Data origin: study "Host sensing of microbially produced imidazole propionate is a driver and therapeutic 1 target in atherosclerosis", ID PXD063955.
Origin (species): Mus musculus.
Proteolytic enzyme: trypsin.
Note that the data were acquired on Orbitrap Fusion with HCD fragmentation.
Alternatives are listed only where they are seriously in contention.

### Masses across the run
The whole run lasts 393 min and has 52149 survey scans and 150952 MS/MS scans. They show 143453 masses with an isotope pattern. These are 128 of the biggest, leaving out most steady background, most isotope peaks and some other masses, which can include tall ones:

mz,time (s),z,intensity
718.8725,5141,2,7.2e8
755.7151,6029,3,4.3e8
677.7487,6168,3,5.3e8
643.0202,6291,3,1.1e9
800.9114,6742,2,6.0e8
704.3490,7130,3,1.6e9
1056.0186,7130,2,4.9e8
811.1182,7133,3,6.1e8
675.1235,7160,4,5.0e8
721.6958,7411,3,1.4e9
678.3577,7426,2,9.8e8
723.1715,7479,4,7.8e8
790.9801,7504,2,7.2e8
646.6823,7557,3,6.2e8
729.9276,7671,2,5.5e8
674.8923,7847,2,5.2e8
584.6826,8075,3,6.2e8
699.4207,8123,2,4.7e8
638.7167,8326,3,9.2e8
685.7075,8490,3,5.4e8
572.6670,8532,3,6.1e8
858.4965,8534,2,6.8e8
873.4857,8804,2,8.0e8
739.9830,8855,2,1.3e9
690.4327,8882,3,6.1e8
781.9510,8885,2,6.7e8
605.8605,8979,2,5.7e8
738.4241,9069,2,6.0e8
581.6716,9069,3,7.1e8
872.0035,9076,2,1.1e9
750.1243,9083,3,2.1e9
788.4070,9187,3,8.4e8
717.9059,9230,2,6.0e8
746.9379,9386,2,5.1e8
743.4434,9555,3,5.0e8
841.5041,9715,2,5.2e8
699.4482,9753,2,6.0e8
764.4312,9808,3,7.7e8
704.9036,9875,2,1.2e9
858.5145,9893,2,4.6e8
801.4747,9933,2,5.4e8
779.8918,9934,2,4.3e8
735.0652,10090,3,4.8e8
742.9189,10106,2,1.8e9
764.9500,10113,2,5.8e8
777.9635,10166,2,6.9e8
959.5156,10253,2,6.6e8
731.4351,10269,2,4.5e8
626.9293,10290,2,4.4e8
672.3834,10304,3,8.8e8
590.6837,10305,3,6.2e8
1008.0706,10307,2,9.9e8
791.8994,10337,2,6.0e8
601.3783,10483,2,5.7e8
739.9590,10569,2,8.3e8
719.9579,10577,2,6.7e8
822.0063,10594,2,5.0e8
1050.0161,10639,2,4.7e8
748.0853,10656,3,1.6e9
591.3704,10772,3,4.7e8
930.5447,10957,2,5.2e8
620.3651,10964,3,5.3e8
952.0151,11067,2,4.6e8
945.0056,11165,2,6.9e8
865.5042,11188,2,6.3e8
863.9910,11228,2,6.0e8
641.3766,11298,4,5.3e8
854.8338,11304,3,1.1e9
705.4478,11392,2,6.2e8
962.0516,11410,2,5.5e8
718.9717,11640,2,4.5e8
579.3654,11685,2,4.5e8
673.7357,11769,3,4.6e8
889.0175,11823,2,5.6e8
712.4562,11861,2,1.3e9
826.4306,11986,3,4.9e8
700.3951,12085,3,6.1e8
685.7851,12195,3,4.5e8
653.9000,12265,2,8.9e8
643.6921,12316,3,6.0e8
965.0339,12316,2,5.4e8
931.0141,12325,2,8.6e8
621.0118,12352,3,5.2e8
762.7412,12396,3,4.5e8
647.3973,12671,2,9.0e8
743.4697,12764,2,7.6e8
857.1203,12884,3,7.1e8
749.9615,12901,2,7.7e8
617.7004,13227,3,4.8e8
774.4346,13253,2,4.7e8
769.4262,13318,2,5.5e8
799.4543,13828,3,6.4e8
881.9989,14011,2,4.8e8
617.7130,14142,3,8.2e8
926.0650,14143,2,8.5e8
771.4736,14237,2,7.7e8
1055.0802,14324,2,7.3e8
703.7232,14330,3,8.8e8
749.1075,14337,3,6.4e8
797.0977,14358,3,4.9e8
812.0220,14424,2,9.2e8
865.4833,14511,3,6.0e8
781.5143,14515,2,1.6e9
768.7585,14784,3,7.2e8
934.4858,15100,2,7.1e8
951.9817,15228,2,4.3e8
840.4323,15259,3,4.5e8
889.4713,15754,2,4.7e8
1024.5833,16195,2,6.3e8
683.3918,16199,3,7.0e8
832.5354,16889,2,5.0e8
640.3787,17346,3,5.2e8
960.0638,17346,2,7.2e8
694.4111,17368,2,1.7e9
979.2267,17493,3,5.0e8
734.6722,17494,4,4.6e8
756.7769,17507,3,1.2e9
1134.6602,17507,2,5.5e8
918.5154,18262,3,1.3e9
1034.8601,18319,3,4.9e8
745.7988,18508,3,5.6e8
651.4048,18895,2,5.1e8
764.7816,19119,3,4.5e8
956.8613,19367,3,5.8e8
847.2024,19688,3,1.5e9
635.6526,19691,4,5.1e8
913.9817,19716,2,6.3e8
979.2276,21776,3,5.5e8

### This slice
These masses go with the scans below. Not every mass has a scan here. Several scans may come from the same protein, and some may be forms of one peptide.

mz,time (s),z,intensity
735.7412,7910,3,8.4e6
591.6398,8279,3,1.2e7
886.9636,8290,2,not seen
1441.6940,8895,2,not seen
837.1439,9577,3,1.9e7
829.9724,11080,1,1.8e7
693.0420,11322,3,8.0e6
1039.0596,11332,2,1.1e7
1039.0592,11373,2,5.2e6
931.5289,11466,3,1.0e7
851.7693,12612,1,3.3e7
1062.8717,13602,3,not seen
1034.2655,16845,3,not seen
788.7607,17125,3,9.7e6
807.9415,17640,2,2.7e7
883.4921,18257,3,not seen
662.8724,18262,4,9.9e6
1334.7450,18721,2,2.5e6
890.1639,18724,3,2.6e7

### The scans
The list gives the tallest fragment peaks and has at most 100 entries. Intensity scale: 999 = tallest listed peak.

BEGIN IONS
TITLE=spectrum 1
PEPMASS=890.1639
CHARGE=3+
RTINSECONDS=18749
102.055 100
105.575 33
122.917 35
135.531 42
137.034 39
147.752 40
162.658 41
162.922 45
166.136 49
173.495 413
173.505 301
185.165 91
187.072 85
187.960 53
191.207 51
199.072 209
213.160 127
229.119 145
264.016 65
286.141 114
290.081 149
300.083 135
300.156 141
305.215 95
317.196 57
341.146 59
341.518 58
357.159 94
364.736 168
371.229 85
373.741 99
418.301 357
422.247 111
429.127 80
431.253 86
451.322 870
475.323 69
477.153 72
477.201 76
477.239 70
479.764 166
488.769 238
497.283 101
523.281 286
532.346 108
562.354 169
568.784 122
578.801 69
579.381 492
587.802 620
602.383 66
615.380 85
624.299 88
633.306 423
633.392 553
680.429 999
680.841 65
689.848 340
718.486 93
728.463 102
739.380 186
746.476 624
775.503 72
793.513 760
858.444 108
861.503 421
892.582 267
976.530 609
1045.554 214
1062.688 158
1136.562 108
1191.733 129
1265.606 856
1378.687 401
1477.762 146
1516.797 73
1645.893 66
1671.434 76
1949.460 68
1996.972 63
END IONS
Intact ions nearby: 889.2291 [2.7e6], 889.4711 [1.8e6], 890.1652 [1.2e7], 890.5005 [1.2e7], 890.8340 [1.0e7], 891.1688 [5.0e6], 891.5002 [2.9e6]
Interpretation: (+304.21)-LGGTIDDC(+57.02)ELVEGLVLTQK(+304.21) (confidence 0.99)
Protein: T-complex protein 1 subunit delta (Cct4, P80315)
What each peak is:
ion	m/z
imm. E	102.055
internal-LV-CO	185.165
internal-EG	187.072
internal-LV	213.160
internal-ID	229.119
internal-VEG	286.141
internal-C(+57.02)E	290.081
internal-EGL	300.156
intact tag	305.215
b1	418.301
y1	451.322
b2	475.323
b3	532.346
y2-NH3	562.354
y2	579.381
b4-H2O	615.380
b4	633.392
y3	680.429
a5	718.486
b5-H2O	728.463
b5	746.476
y4-H2O	775.503
y4	793.513
b6	861.503
y5	892.582
b7	976.530
y7	1062.688
b8	1136.562
y8	1191.733
b9	1265.606
b10	1378.687
b11	1477.762

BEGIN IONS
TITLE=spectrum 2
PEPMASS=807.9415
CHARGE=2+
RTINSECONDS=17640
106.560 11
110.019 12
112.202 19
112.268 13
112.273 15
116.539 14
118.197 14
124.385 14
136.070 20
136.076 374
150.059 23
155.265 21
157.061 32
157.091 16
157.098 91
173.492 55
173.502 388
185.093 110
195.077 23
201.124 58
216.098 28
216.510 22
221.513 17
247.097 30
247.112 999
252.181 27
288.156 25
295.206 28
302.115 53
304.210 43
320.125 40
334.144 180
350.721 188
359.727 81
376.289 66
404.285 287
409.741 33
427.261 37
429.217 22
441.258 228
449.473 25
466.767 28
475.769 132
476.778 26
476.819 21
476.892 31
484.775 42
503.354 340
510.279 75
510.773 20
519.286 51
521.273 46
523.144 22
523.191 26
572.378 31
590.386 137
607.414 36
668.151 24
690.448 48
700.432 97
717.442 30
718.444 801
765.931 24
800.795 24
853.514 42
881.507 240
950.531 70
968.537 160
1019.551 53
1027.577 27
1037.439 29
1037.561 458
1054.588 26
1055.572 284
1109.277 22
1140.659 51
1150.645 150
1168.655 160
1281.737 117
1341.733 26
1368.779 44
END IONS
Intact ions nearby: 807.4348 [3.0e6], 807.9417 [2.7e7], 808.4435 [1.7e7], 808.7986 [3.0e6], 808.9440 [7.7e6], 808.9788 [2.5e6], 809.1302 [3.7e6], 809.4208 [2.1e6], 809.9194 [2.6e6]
Interpretation: (+304.21)-VVSQYSSLLSPM (confidence 0.99)
Protein: T-complex protein 1 subunit delta (Cct4, P80315)
What each peak is:
ion	m/z
imm. Y	136.076
y1	150.059
internal-SP-CO	157.098
internal-SP	185.093
internal-SL	201.124
internal-SQ	216.098
y2	247.112
internal-SSL	288.156
y3	334.144
a1	376.289
b1	404.285
y4-H2O	429.217
b2	503.354
b3-H2O	572.378
b3	590.386
a4	690.448
b4-H2O	700.432
b4	718.444
a5	853.514
b5	881.507
b6-H2O	950.531
b6	968.537
a7	1027.577
b7-H2O	1037.561
b7	1055.572
a8	1140.659
b8-H2O	1150.645
b8	1168.655
b9	1281.737
b10	1368.779

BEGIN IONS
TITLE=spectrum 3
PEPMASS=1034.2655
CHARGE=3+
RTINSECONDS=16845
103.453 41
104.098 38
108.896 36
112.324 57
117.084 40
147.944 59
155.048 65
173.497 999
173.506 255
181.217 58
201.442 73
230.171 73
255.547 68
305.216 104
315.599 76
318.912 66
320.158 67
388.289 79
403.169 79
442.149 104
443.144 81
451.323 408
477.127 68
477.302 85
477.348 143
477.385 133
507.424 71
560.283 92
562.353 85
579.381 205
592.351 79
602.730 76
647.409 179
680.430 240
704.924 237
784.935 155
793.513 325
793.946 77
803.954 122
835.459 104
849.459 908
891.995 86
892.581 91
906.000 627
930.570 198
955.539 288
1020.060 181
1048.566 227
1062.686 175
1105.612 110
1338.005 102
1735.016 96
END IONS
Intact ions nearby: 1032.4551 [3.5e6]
Against scan 1, the neutral mass is about 432.30 Da heavier. Shared peaks include scan 1's y1, y2, y3, y4, y5 and y7.
Interpretation: (+304.21)-K(+304.21)LGGTIDDC(+57.02)ELVEGLVLTQK(+304.21) (confidence 0.99)
Protein: T-complex protein 1 subunit delta (Cct4, P80315)
What each peak is:
ion	m/z
intact tag	305.216
internal-C(+57.02)EL	403.169
y1	451.323
y2-NH3	562.353
y2	579.381
b7²⁺	647.409
y3	680.430
b8²⁺	704.924
b9²⁺	784.935
y4	793.513
b10²⁺	849.459
y5	892.581
b11²⁺	906.000
b12²⁺	955.539
b13²⁺	1020.060
b14²⁺	1048.566
y7	1062.686

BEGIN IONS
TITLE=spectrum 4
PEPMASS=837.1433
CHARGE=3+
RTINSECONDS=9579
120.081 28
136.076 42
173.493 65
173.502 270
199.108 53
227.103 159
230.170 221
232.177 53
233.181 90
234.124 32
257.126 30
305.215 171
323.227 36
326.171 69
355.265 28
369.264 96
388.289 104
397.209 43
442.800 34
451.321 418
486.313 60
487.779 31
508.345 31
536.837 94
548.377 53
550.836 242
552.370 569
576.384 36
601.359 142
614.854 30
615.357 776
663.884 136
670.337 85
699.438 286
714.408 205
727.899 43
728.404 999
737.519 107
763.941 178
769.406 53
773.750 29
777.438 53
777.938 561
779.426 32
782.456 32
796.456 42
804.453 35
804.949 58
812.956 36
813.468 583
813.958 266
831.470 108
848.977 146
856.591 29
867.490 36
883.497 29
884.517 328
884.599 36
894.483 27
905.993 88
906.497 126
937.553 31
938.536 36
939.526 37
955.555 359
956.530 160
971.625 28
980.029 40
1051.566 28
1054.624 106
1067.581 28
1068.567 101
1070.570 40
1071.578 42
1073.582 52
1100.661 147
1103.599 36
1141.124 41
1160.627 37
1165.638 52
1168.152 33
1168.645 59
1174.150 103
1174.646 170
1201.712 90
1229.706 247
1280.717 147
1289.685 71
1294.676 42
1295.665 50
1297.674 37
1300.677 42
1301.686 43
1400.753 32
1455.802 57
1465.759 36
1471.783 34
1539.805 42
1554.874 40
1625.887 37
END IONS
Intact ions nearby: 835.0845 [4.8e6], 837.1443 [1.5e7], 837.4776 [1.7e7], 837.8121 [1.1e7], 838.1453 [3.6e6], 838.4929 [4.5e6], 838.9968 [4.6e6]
Interpretation: (+304.21)-K(+304.21)FSEEPEVAANFTK(+304.21) (confidence 0.99)
Protein: Nucleolar protein 56 (Nop56, Q9D6Z1)
What each peak is:
ion	m/z
imm. F	120.081
internal-EP-CO	199.108
internal-EP	227.103
internal-AAN	257.126
intact tag	305.215
internal-PEV	326.171
b1²⁺	369.264
internal-PEVA	397.209
b2²⁺	442.800
y1	451.321
b3²⁺	486.313
b4²⁺	550.836
y2	552.370
b5²⁺	615.357
b6²⁺	663.884
y3	699.438
b7²⁺	728.404
b1	737.519
b8²⁺	777.938
y4-NH3	796.456
b9-H2O²⁺	804.453
b9-NH3²⁺	804.949
p-NH3³⁺	831.470
b10²⁺	848.977
a2	856.591
y5-NH3	867.490
y5	884.517
b11²⁺	905.993
b11²⁺ isotope	906.497
y6-H2O	937.553
y6-NH3	938.536
y6	955.555
b3	971.625
y7	1054.624
b4	1100.661
a5	1201.712
b5	1229.706
y9	1280.717
b7	1455.802
b8	1554.874

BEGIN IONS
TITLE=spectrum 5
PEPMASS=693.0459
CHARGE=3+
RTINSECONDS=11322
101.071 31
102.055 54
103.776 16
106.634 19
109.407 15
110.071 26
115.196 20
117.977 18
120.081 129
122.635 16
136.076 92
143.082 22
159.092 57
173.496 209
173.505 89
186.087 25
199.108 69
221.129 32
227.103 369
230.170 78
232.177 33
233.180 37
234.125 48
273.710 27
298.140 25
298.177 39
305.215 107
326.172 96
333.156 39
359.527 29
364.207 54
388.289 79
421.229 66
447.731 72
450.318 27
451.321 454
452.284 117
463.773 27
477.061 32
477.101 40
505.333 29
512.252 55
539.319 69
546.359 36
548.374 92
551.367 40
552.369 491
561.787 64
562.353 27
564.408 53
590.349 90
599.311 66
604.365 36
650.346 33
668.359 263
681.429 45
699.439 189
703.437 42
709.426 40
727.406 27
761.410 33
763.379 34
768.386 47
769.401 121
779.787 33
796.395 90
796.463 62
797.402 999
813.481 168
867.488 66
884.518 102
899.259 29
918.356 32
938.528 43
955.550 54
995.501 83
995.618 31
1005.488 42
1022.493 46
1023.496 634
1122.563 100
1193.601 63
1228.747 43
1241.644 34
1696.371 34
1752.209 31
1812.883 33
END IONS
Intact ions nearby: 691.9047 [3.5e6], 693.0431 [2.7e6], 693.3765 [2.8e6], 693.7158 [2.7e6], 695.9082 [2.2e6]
Compared with scan 4, the neutral mass is about 432.29 Da lighter. The peaks in common include scan 4's y1, y2, y3, y5 and y6. Moved by the same mass: scan 4's b4 to 668.359 (b3 here), b5 to 797.402 (b4 here), b7 to 1023.496 (b6 here), b8 to 1122.563 (b7 here).
Interpretation: (+304.21)-FSEEPEVAANFTK(+304.21) (confidence 0.99)
Protein: Nucleolar protein 56 (Nop56, Q9D6Z1)
What each peak is:
ion	m/z
imm. E	102.055
imm. F	120.081
internal-AA	143.082
internal-AN	186.087
internal-EP-CO	199.108
internal-EP	227.103
intact tag	305.215
internal-PEV	326.172
internal-ANF	333.156
y1	451.321
b1	452.284
b2	539.319
y2	552.369
b3-H2O	650.346
b3	668.359
y3-H2O	681.429
y3	699.439
a4	769.401
b4	797.402
y4	813.481
y5-NH3	867.488
y5	884.518
y6-NH3	938.528
y6	955.550
a6	995.501
b6-H2O	1005.488
b6	1023.496
b7	1122.563
b8	1193.601

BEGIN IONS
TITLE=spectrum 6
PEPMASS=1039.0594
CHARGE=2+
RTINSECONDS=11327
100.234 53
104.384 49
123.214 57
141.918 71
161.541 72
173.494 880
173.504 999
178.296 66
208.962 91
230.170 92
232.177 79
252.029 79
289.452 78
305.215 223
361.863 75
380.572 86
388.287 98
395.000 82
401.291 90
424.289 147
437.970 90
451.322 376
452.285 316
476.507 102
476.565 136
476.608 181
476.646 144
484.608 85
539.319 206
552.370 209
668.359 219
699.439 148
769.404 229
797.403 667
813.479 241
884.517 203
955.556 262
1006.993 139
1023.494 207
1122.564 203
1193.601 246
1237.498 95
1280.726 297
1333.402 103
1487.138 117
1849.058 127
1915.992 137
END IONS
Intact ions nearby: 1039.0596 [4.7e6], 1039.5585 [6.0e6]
The same neutral mass as scan 5, in a different charge state and at about the same time. The peaks in common include that scan's b7, b8, y1, y2, y3, y4, y5 and y6.
Interpretation: (+304.21)-FSEEPEVAANFTK(+304.21) (confidence 0.99)
Protein: Nucleolar protein 56 (Nop56, Q9D6Z1)
What each peak is:
ion	m/z
intact tag	305.215
a1	424.289
y1	451.322
b1	452.285
b2	539.319
y2	552.370
b3	668.359
y3	699.439
a4	769.404
b4	797.403
y4	813.479
y5	884.517
y6	955.556
b6	1023.494
b7	1122.564
b8	1193.601
y9	1280.726

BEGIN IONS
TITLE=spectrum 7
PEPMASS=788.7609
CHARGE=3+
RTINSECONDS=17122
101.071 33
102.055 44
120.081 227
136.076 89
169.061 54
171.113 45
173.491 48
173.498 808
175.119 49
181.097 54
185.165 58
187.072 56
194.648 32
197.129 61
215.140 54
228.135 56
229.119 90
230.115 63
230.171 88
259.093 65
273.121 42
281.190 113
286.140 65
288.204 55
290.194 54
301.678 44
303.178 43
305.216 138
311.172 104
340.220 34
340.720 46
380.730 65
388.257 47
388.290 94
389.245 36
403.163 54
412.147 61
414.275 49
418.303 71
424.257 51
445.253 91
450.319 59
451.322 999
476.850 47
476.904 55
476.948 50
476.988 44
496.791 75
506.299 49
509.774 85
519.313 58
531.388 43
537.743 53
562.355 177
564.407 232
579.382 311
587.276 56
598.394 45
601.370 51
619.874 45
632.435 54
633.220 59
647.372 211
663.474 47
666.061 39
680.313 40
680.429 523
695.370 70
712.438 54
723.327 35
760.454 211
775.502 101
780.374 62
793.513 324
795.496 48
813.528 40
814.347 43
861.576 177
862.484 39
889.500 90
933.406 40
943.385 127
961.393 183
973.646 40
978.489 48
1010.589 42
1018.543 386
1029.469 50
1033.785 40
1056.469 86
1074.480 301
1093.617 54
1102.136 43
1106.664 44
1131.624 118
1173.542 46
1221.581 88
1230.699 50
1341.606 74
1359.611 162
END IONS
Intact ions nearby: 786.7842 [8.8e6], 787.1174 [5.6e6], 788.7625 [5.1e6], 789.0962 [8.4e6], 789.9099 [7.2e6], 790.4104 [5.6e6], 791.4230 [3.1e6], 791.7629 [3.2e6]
Compared with scan 1, this peptide measures about 304.21 Da lighter. Shared peaks include that scan's y1, y2, y3 and y4. Shifted by that mass: scan 1's b2 to 171.113, b3 to 228.135, b9 to 961.393, b10 to 1074.480, b11 to 1173.542.
Interpretation: LGGTIDDC(+57.02)ELVEGLVLTQK(+304.21) (confidence 0.99)
Protein: T-complex protein 1 subunit delta (Cct4, P80315)
What each peak is:
ion	m/z
imm. Q	101.071
imm. E	102.055
internal-EG-H2O	169.061
b2	171.113
internal-EG	187.072
internal-TI-H2O	197.129
internal-TI	215.140
b3	228.135
internal-ID	229.119
internal-TQ	230.115
internal-VEG	286.140
y2²⁺	290.194
intact tag	305.216
b4-H2O	311.172
y3²⁺	340.720
y4-H2O²⁺	388.257
internal-C(+57.02)EL	403.163
b5-H2O	424.257
y1	451.322
y2-NH3	562.355
y2	579.382
y3	680.429
y4-H2O	775.502
y4	793.513
b8-H2O	814.347
a9	933.406
b9-H2O	943.385
b9	961.393
y15²⁺	1018.543
b10-H2O	1056.469
b10	1074.480
b11	1173.542
b13-H2O	1341.606
b13	1359.611

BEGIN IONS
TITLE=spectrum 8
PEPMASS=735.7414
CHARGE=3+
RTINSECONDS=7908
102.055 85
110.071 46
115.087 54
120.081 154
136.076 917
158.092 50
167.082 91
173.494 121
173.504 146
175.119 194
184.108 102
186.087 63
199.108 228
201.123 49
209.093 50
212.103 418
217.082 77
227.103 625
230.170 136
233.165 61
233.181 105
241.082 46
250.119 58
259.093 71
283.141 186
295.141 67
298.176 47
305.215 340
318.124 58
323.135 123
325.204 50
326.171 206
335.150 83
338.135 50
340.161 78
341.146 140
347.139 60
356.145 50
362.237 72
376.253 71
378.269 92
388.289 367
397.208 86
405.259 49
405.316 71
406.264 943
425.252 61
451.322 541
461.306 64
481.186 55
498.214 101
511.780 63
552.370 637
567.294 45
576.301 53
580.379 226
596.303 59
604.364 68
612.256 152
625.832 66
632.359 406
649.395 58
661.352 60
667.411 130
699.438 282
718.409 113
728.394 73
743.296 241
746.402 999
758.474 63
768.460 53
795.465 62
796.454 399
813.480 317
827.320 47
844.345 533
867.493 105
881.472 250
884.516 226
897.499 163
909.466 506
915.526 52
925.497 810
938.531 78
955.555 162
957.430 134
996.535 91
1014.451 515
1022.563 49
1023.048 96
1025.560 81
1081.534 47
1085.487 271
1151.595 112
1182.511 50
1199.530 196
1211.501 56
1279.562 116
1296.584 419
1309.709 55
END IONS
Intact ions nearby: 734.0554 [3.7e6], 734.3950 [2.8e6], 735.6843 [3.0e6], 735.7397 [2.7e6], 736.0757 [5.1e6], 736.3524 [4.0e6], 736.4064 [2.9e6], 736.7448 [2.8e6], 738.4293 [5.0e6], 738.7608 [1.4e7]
Relative to scan 4, this peptide measures about 304.21 Da lighter. Shared peaks include that scan's y1, y2, y3, y5 and y6. Moved by the same mass, divided by the ion's charge: that scan's b3 to 667.411, b4 to 796.454, b5 to 925.497, b6²⁺ to 511.780, b7 to 1151.595.
Interpretation: K(+304.21)FSEEPEVAANFTK(+304.21) (confidence 0.99)
Protein: Nucleolar protein 56 (Nop56, Q9D6Z1)
What each peak is:
ion	m/z
imm. E	102.055
imm. F	120.081
intact tag	305.215
b3-H2O²⁺	325.204
internal-PEV	326.171
internal-EEP-H2O	338.135
internal-EEP	356.145
internal-PEVA	397.208
a1	405.316
y1	451.322
b6²⁺	511.780
y2	552.370
b7-H2O²⁺	567.294
b7²⁺	576.301
b2	580.379
b8²⁺	625.832
b3-H2O	649.395
b9²⁺	661.352
b3	667.411
y3	699.438
a4	768.460
y4-H2O	795.465
b4	796.454
y4	813.480
y5-NH3	867.493
y5	884.516
a5	897.499
b5	925.497
y6-NH3	938.531
y6	955.555
b7	1151.595

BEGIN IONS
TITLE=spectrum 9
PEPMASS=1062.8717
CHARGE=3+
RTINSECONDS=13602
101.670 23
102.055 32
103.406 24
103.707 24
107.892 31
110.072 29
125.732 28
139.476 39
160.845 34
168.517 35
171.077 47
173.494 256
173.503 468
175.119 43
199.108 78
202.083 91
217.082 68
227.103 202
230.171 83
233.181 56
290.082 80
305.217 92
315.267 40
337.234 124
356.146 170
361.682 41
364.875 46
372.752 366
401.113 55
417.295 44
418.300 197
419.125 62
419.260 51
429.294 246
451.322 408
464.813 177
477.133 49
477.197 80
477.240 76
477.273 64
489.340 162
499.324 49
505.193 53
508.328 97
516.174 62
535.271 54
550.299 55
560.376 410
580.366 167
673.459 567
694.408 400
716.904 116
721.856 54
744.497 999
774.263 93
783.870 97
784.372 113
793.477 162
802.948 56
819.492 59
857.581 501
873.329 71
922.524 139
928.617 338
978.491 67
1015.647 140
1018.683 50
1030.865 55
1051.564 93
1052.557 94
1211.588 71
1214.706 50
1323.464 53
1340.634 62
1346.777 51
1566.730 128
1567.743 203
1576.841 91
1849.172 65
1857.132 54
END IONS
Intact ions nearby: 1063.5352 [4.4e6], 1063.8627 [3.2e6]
Interpretation: (+304.21)-LAALALASSENSSTPEEC(+57.02)EEVNEK(+304.21) (confidence 0.99)
Protein: Nucleolar protein 56 (Nop56, Q9D6Z1)
What each peak is:
ion	m/z
imm. E	102.055
internal-TP	199.108
internal-NS	202.083
internal-SE	217.082
internal-PE	227.103
internal-EC(+57.02)	290.082
intact tag	305.217
internal-PEE	356.146
internal-EEC(+57.02)-H2O	401.113
b1	418.300
internal-EEC(+57.02)	419.125
y1	451.322
b2	489.340
b3	560.376
y2	580.366
b4	673.459
y3	694.408
b5	744.497
internal-PEEC(+57.02)EE	774.263
y10²⁺	783.870
y10²⁺ isotope	784.372
y4	793.477
b6	857.581
y5	922.524
b7	928.617
b8	1015.647
y6	1051.564
y7	1211.588
y8	1340.634
y10	1566.730
y10 isotope	1567.743

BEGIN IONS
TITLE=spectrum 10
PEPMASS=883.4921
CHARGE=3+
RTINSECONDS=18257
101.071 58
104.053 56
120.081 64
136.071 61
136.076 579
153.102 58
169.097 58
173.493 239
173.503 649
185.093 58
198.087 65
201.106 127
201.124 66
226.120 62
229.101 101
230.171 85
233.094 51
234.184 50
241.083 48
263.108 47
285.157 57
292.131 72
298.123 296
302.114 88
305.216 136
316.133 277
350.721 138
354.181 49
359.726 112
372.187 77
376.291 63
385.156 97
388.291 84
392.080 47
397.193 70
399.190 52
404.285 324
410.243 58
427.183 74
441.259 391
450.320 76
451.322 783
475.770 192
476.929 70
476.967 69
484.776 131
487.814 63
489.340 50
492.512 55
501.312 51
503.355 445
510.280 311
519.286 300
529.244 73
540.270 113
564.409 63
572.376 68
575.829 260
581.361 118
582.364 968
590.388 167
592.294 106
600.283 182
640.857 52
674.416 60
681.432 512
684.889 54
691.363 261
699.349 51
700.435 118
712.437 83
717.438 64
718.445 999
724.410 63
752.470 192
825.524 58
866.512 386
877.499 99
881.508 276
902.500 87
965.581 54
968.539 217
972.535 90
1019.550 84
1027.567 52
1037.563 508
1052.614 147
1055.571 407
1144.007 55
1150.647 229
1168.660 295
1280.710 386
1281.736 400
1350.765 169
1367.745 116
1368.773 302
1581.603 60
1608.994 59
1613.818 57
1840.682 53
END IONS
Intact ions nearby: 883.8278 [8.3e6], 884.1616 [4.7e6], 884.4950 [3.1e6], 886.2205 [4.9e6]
Relative to scan 2, this peptide measures about 1033.59 Da heavier. Recurring here: that scan's b3, b4, b5, b6, b7, b8, b9 and b10. Moved by the same mass: scan 2's y2 to 1280.710 (y9 here), y3 to 1367.745 (y10 here).
Interpretation: (+304.21)-VVSQYSSLLSPMSVNAVMK(+304.21) (confidence 0.99)
Protein: T-complex protein 1 subunit delta (Cct4, P80315)
What each peak is:
ion	m/z
imm. Q	101.071
imm. M	104.053
imm. Y	136.076
internal-SP	185.093
internal-PM-CO	201.106
internal-SL	201.124
internal-PM	229.101
internal-VNA	285.157
internal-QY	292.131
internal-SPM-H2O	298.123
intact tag	305.216
internal-SPM	316.133
internal-SVNA	372.187
a1	376.291
b1	404.285
y1	451.322
b2	503.355
internal-PMSVN	529.244
b3-H2O	572.376
y2	582.364
b3	590.388
internal-PMSVNA	600.283
y9²⁺	640.857
y3	681.432
b4-H2O	700.435
b4	718.445
y4	752.470
y5	866.512
p-H2O³⁺	877.499
b5	881.508
y6	965.581
b6	968.539
b7-H2O	1037.563
y7	1052.614
b7	1055.571
b8-H2O	1150.647
b8	1168.660
y9	1280.710
b9	1281.736
b10-H2O	1350.765
y10	1367.745
b10	1368.773

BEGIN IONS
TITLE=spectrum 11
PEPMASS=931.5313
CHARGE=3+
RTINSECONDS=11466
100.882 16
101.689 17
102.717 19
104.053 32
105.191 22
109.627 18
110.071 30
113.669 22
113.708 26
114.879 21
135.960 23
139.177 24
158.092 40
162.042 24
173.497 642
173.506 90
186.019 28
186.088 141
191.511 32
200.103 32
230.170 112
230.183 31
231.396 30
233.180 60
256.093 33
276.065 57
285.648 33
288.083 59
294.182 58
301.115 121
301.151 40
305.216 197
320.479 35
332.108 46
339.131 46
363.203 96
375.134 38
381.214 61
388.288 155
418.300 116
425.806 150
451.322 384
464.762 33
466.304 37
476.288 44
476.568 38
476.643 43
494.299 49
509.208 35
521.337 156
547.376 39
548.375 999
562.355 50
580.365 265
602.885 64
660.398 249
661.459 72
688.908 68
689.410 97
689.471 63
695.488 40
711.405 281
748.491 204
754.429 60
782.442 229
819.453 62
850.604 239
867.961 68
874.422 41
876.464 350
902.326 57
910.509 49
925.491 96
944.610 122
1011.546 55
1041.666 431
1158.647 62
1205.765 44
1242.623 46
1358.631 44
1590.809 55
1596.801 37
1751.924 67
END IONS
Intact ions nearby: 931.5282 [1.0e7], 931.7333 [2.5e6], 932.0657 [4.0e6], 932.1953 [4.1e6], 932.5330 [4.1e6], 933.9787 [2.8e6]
Interpretation: (+304.21)-LK(+304.21)PQEN(+0.98)GMEDPPVSLPK(+304.21) (confidence 0.98)
Protein: Nucleolar protein 56 (Nop56, Q9D6Z1)
What each peak is:
ion	m/z
imm. M	104.053
internal-PPV	294.182
intact tag	305.216
internal-PPVS	381.214
b1	418.300
b2²⁺	425.806
y1	451.322
internal-PPVSL	494.299
y7²⁺	521.337
y2	548.375
b5²⁺	602.885
b6²⁺	660.398
y3	661.459
b7²⁺	688.908
b7²⁺ isotope	689.410
y4	748.491
b8²⁺	754.429
b2	850.604
b10²⁺	876.464
y6	944.610
y7	1041.666
b10	1751.924

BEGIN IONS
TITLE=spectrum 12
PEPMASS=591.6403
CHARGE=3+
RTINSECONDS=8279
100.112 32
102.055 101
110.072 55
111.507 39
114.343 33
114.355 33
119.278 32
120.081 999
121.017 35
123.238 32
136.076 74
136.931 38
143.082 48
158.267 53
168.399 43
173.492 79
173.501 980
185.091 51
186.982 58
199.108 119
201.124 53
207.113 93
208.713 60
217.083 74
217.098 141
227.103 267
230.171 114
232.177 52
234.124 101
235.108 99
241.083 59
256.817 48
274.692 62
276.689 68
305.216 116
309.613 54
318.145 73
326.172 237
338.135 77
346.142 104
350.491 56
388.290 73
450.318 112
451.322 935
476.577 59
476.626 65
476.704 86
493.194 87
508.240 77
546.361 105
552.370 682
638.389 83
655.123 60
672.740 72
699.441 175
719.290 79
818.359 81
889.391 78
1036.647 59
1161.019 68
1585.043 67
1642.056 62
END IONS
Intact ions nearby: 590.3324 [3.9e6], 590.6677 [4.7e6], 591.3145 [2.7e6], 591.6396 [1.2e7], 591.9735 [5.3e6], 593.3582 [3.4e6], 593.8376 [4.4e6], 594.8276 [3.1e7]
Relative to scan 6, the neutral mass is about 304.21 Da lighter. Shared peaks include that scan's y1, y2 and y3. Moved by the same mass: that scan's b2 to 235.108, b4 to 493.194, b6 to 719.290, b7 to 818.359, b8 to 889.391.
Interpretation: FSEEPEVAANFTK(+304.21) (confidence 0.99)
Protein: Nucleolar protein 56 (Nop56, Q9D6Z1)
What each peak is:
ion	m/z
imm. E	102.055
imm. F	120.081
internal-AA	143.082
internal-EP-CO	199.108
a2	207.113
internal-SE	217.083
b2-H2O	217.098
internal-EP	227.103
b2	235.108
y2²⁺	276.689
intact tag	305.216
internal-PEV	326.172
b3-H2O	346.142
y1	451.322
b4	493.194
y2	552.370
y3	699.441
b6	719.290
b7	818.359
b8	889.391

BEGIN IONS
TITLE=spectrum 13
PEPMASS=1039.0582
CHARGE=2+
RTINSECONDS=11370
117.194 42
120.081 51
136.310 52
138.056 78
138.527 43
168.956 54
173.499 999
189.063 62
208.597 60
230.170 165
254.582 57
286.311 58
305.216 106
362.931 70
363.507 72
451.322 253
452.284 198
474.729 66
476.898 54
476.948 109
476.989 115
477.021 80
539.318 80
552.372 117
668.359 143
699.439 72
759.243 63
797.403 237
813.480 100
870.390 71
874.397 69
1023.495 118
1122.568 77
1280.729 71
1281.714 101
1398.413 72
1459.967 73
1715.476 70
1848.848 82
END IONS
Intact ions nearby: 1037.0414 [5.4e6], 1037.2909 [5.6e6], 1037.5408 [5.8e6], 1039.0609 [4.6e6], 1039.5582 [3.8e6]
Same precursor as scan 6. The peaks in common include scan 6's b4, b6, b7, y1, y2, y3, y4 and y9.
Interpretation: (+304.21)-FSEEPEVAANFTK(+304.21) (confidence 0.99)
Protein: Nucleolar protein 56 (Nop56, Q9D6Z1)
What each peak is:
ion	m/z
imm. F	120.081
intact tag	305.216
y1	451.322
b1	452.284
b2	539.318
y2	552.372
b3	668.359
y3	699.439
b4	797.403
y4	813.480
b6	1023.495
b7	1122.568
y9	1280.729

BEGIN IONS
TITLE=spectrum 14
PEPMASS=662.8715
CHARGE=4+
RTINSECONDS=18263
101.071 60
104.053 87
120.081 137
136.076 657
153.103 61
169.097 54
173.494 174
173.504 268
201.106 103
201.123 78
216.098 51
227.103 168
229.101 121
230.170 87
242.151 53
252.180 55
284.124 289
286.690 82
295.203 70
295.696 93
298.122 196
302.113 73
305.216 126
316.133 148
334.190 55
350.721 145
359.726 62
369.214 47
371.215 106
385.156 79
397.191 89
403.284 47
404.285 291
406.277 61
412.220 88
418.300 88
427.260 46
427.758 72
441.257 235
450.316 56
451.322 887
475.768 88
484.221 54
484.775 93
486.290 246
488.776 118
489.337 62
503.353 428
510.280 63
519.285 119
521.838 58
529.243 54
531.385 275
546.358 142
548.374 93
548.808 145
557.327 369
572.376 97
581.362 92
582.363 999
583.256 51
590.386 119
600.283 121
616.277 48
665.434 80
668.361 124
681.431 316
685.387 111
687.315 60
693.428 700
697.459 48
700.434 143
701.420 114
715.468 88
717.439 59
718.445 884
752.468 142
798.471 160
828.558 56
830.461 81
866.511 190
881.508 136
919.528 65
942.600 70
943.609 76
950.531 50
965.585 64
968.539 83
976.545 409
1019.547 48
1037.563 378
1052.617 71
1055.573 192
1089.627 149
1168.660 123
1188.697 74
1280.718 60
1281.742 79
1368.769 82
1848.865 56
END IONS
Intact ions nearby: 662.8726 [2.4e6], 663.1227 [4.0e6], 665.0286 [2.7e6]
Same neutral mass as scan 10, in a different charge state and at about the same time. Recurring here: that scan's y1, y2, y3, y4, y5, y6, y7 and y9.
Interpretation: (+304.21)-VVSQYSSLLSPMSVNAVMK(+304.21) (confidence 0.99)
Protein: T-complex protein 1 subunit delta (Cct4, P80315)
What each peak is:
ion	m/z
imm. Q	101.071
imm. M	104.053
imm. Y	136.076
internal-PM-CO	201.106
internal-SL	201.123
internal-SQ	216.098
internal-PM	229.101
internal-SPM-H2O	298.122
intact tag	305.216
internal-SPM	316.133
b1	404.285
y1	451.322
b2	503.353
internal-PMSVN	529.243
b3-H2O	572.376
y2	582.363
b3	590.386
internal-PMSVNA	600.283
y3	681.431
b4-H2O	700.434
b4-NH3	701.420
b4	718.445
y4	752.468
y5	866.511
b5	881.508
b6-H2O	950.531
y6	965.585
b6	968.539
b7-H2O	1037.563
y7	1052.617
b7	1055.573
b8	1168.660
y9	1280.718
b9	1281.742
b10	1368.769

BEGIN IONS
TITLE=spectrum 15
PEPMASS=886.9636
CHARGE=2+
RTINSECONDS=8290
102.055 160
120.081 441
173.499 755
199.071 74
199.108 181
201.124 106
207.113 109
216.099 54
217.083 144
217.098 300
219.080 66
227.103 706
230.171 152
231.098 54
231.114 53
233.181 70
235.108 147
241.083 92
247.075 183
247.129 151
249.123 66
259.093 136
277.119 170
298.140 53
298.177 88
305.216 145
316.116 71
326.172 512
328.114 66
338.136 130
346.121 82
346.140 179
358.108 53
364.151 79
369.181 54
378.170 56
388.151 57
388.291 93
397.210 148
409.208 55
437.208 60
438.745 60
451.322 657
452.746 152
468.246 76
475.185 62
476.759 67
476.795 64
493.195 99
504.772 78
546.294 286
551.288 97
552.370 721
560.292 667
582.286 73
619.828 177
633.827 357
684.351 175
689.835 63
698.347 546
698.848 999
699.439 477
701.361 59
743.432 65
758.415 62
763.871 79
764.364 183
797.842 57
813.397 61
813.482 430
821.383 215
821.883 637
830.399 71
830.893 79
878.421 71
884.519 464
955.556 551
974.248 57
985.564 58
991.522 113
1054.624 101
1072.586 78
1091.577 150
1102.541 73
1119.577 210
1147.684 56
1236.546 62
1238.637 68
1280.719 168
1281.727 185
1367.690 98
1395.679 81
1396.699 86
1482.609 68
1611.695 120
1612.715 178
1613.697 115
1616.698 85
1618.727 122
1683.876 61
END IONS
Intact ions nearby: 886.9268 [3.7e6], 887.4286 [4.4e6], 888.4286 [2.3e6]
The same neutral mass as scan 12, in a different charge state and at about the same time. Shared peaks include that scan's b2, b4, y1, y2 and y3.
Interpretation: FSEEPEVAANFTK(+304.21) (confidence 0.90)
Protein: Nucleolar protein 56 (Nop56, Q9D6Z1)
What each peak is:
ion	m/z
imm. E	102.055
imm. F	120.081
a2	207.113
b2-H2O	217.098
b2	235.108
intact tag	305.216
internal-PEV	326.172
b3-H2O	346.140
b3	364.151
internal-PEVA	397.210
y1	451.322
internal-PEVAA	468.246
b4-H2O	475.185
b4	493.195
y2	552.370
internal-PEVAAN	582.286
y3	699.439
y4	813.482
y5	884.519
y6	955.556
y7	1054.624
y9	1280.719
y9 isotope	1281.727

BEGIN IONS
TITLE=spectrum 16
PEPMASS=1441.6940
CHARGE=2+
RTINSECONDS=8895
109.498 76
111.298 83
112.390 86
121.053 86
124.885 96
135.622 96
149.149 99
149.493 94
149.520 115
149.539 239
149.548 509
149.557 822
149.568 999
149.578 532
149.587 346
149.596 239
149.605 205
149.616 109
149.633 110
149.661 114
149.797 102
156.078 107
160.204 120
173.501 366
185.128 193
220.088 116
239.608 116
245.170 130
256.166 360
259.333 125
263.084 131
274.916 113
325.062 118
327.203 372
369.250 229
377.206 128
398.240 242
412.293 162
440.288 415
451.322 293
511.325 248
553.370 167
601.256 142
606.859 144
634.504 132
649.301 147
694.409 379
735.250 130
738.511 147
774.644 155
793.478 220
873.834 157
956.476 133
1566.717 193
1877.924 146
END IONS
Relative to scan 9, this peptide measures about 304.22 Da lighter. The peaks in common include that scan's y1, y3, y4 and y10. Moved by the same mass: scan 9's b5 to 440.288, b6 to 553.370.
Interpretation: LAALALASSENSSTPEEC(+57.02)EEVNEK(+304.21) (confidence 0.90)
Protein: Nucleolar protein 56 (Nop56, Q9D6Z1)
What each peak is:
ion	m/z
b2	185.128
b3	256.166
internal-AALA	327.203
b4	369.250
a5	412.293
b5	440.288
y1	451.322
b6	553.370
y3	694.409
y4	793.478
y10	1566.717

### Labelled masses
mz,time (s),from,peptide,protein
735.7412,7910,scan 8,K(+304.21)FSEEPEVAANFTK(+304.21),Nop56
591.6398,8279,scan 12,FSEEPEVAANFTK(+304.21),Nop56
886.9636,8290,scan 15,FSEEPEVAANFTK(+304.21),Nop56
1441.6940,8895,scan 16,LAALALASSENSSTPEEC(+57.02)EEVNEK(+304.21),Nop56
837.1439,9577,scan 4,(+304.21)-K(+304.21)FSEEPEVAANFTK(+304.21),Nop56
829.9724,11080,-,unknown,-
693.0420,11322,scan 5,(+304.21)-FSEEPEVAANFTK(+304.21),Nop56
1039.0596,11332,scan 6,(+304.21)-FSEEPEVAANFTK(+304.21),Nop56
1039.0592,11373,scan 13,(+304.21)-FSEEPEVAANFTK(+304.21),Nop56
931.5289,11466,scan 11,(+304.21)-LK(+304.21)PQEN(+0.98)GMEDPPVSLPK(+304.21),Nop56
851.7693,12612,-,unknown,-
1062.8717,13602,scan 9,(+304.21)-LAALALASSENSSTPEEC(+57.02)EEVNEK(+304.21),Nop56
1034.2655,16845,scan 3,(+304.21)-K(+304.21)LGGTIDDC(+57.02)ELVEGLVLTQK(+304.21),Cct4
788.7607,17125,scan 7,LGGTIDDC(+57.02)ELVEGLVLTQK(+304.21),Cct4
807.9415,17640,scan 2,(+304.21)-VVSQYSSLLSPM,Cct4
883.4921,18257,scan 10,(+304.21)-VVSQYSSLLSPMSVNAVMK(+304.21),Cct4
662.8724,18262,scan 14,(+304.21)-VVSQYSSLLSPMSVNAVMK(+304.21),Cct4
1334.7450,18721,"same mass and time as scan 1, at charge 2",(+304.21)-LGGTIDDC(+57.02)ELVEGLVLTQK(+304.21),Cct4
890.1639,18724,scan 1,(+304.21)-LGGTIDDC(+57.02)ELVEGLVLTQK(+304.21),Cct4

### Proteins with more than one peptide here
- Scans 1, 2, 3, 7, 10 and 14: 4 peptides of T-complex protein 1 subunit delta (Cct4, P80315). These scans cover residues 175-193 and 213-232 of its 539 residues.
- Scans 4, 5, 6, 8, 9, 11, 12, 13, 15 and 16: 4 peptides of Nucleolar protein 56 (Nop56, Q9D6Z1). These scans cover residues 454-477, 484-500 and 552-565 of its 580 residues.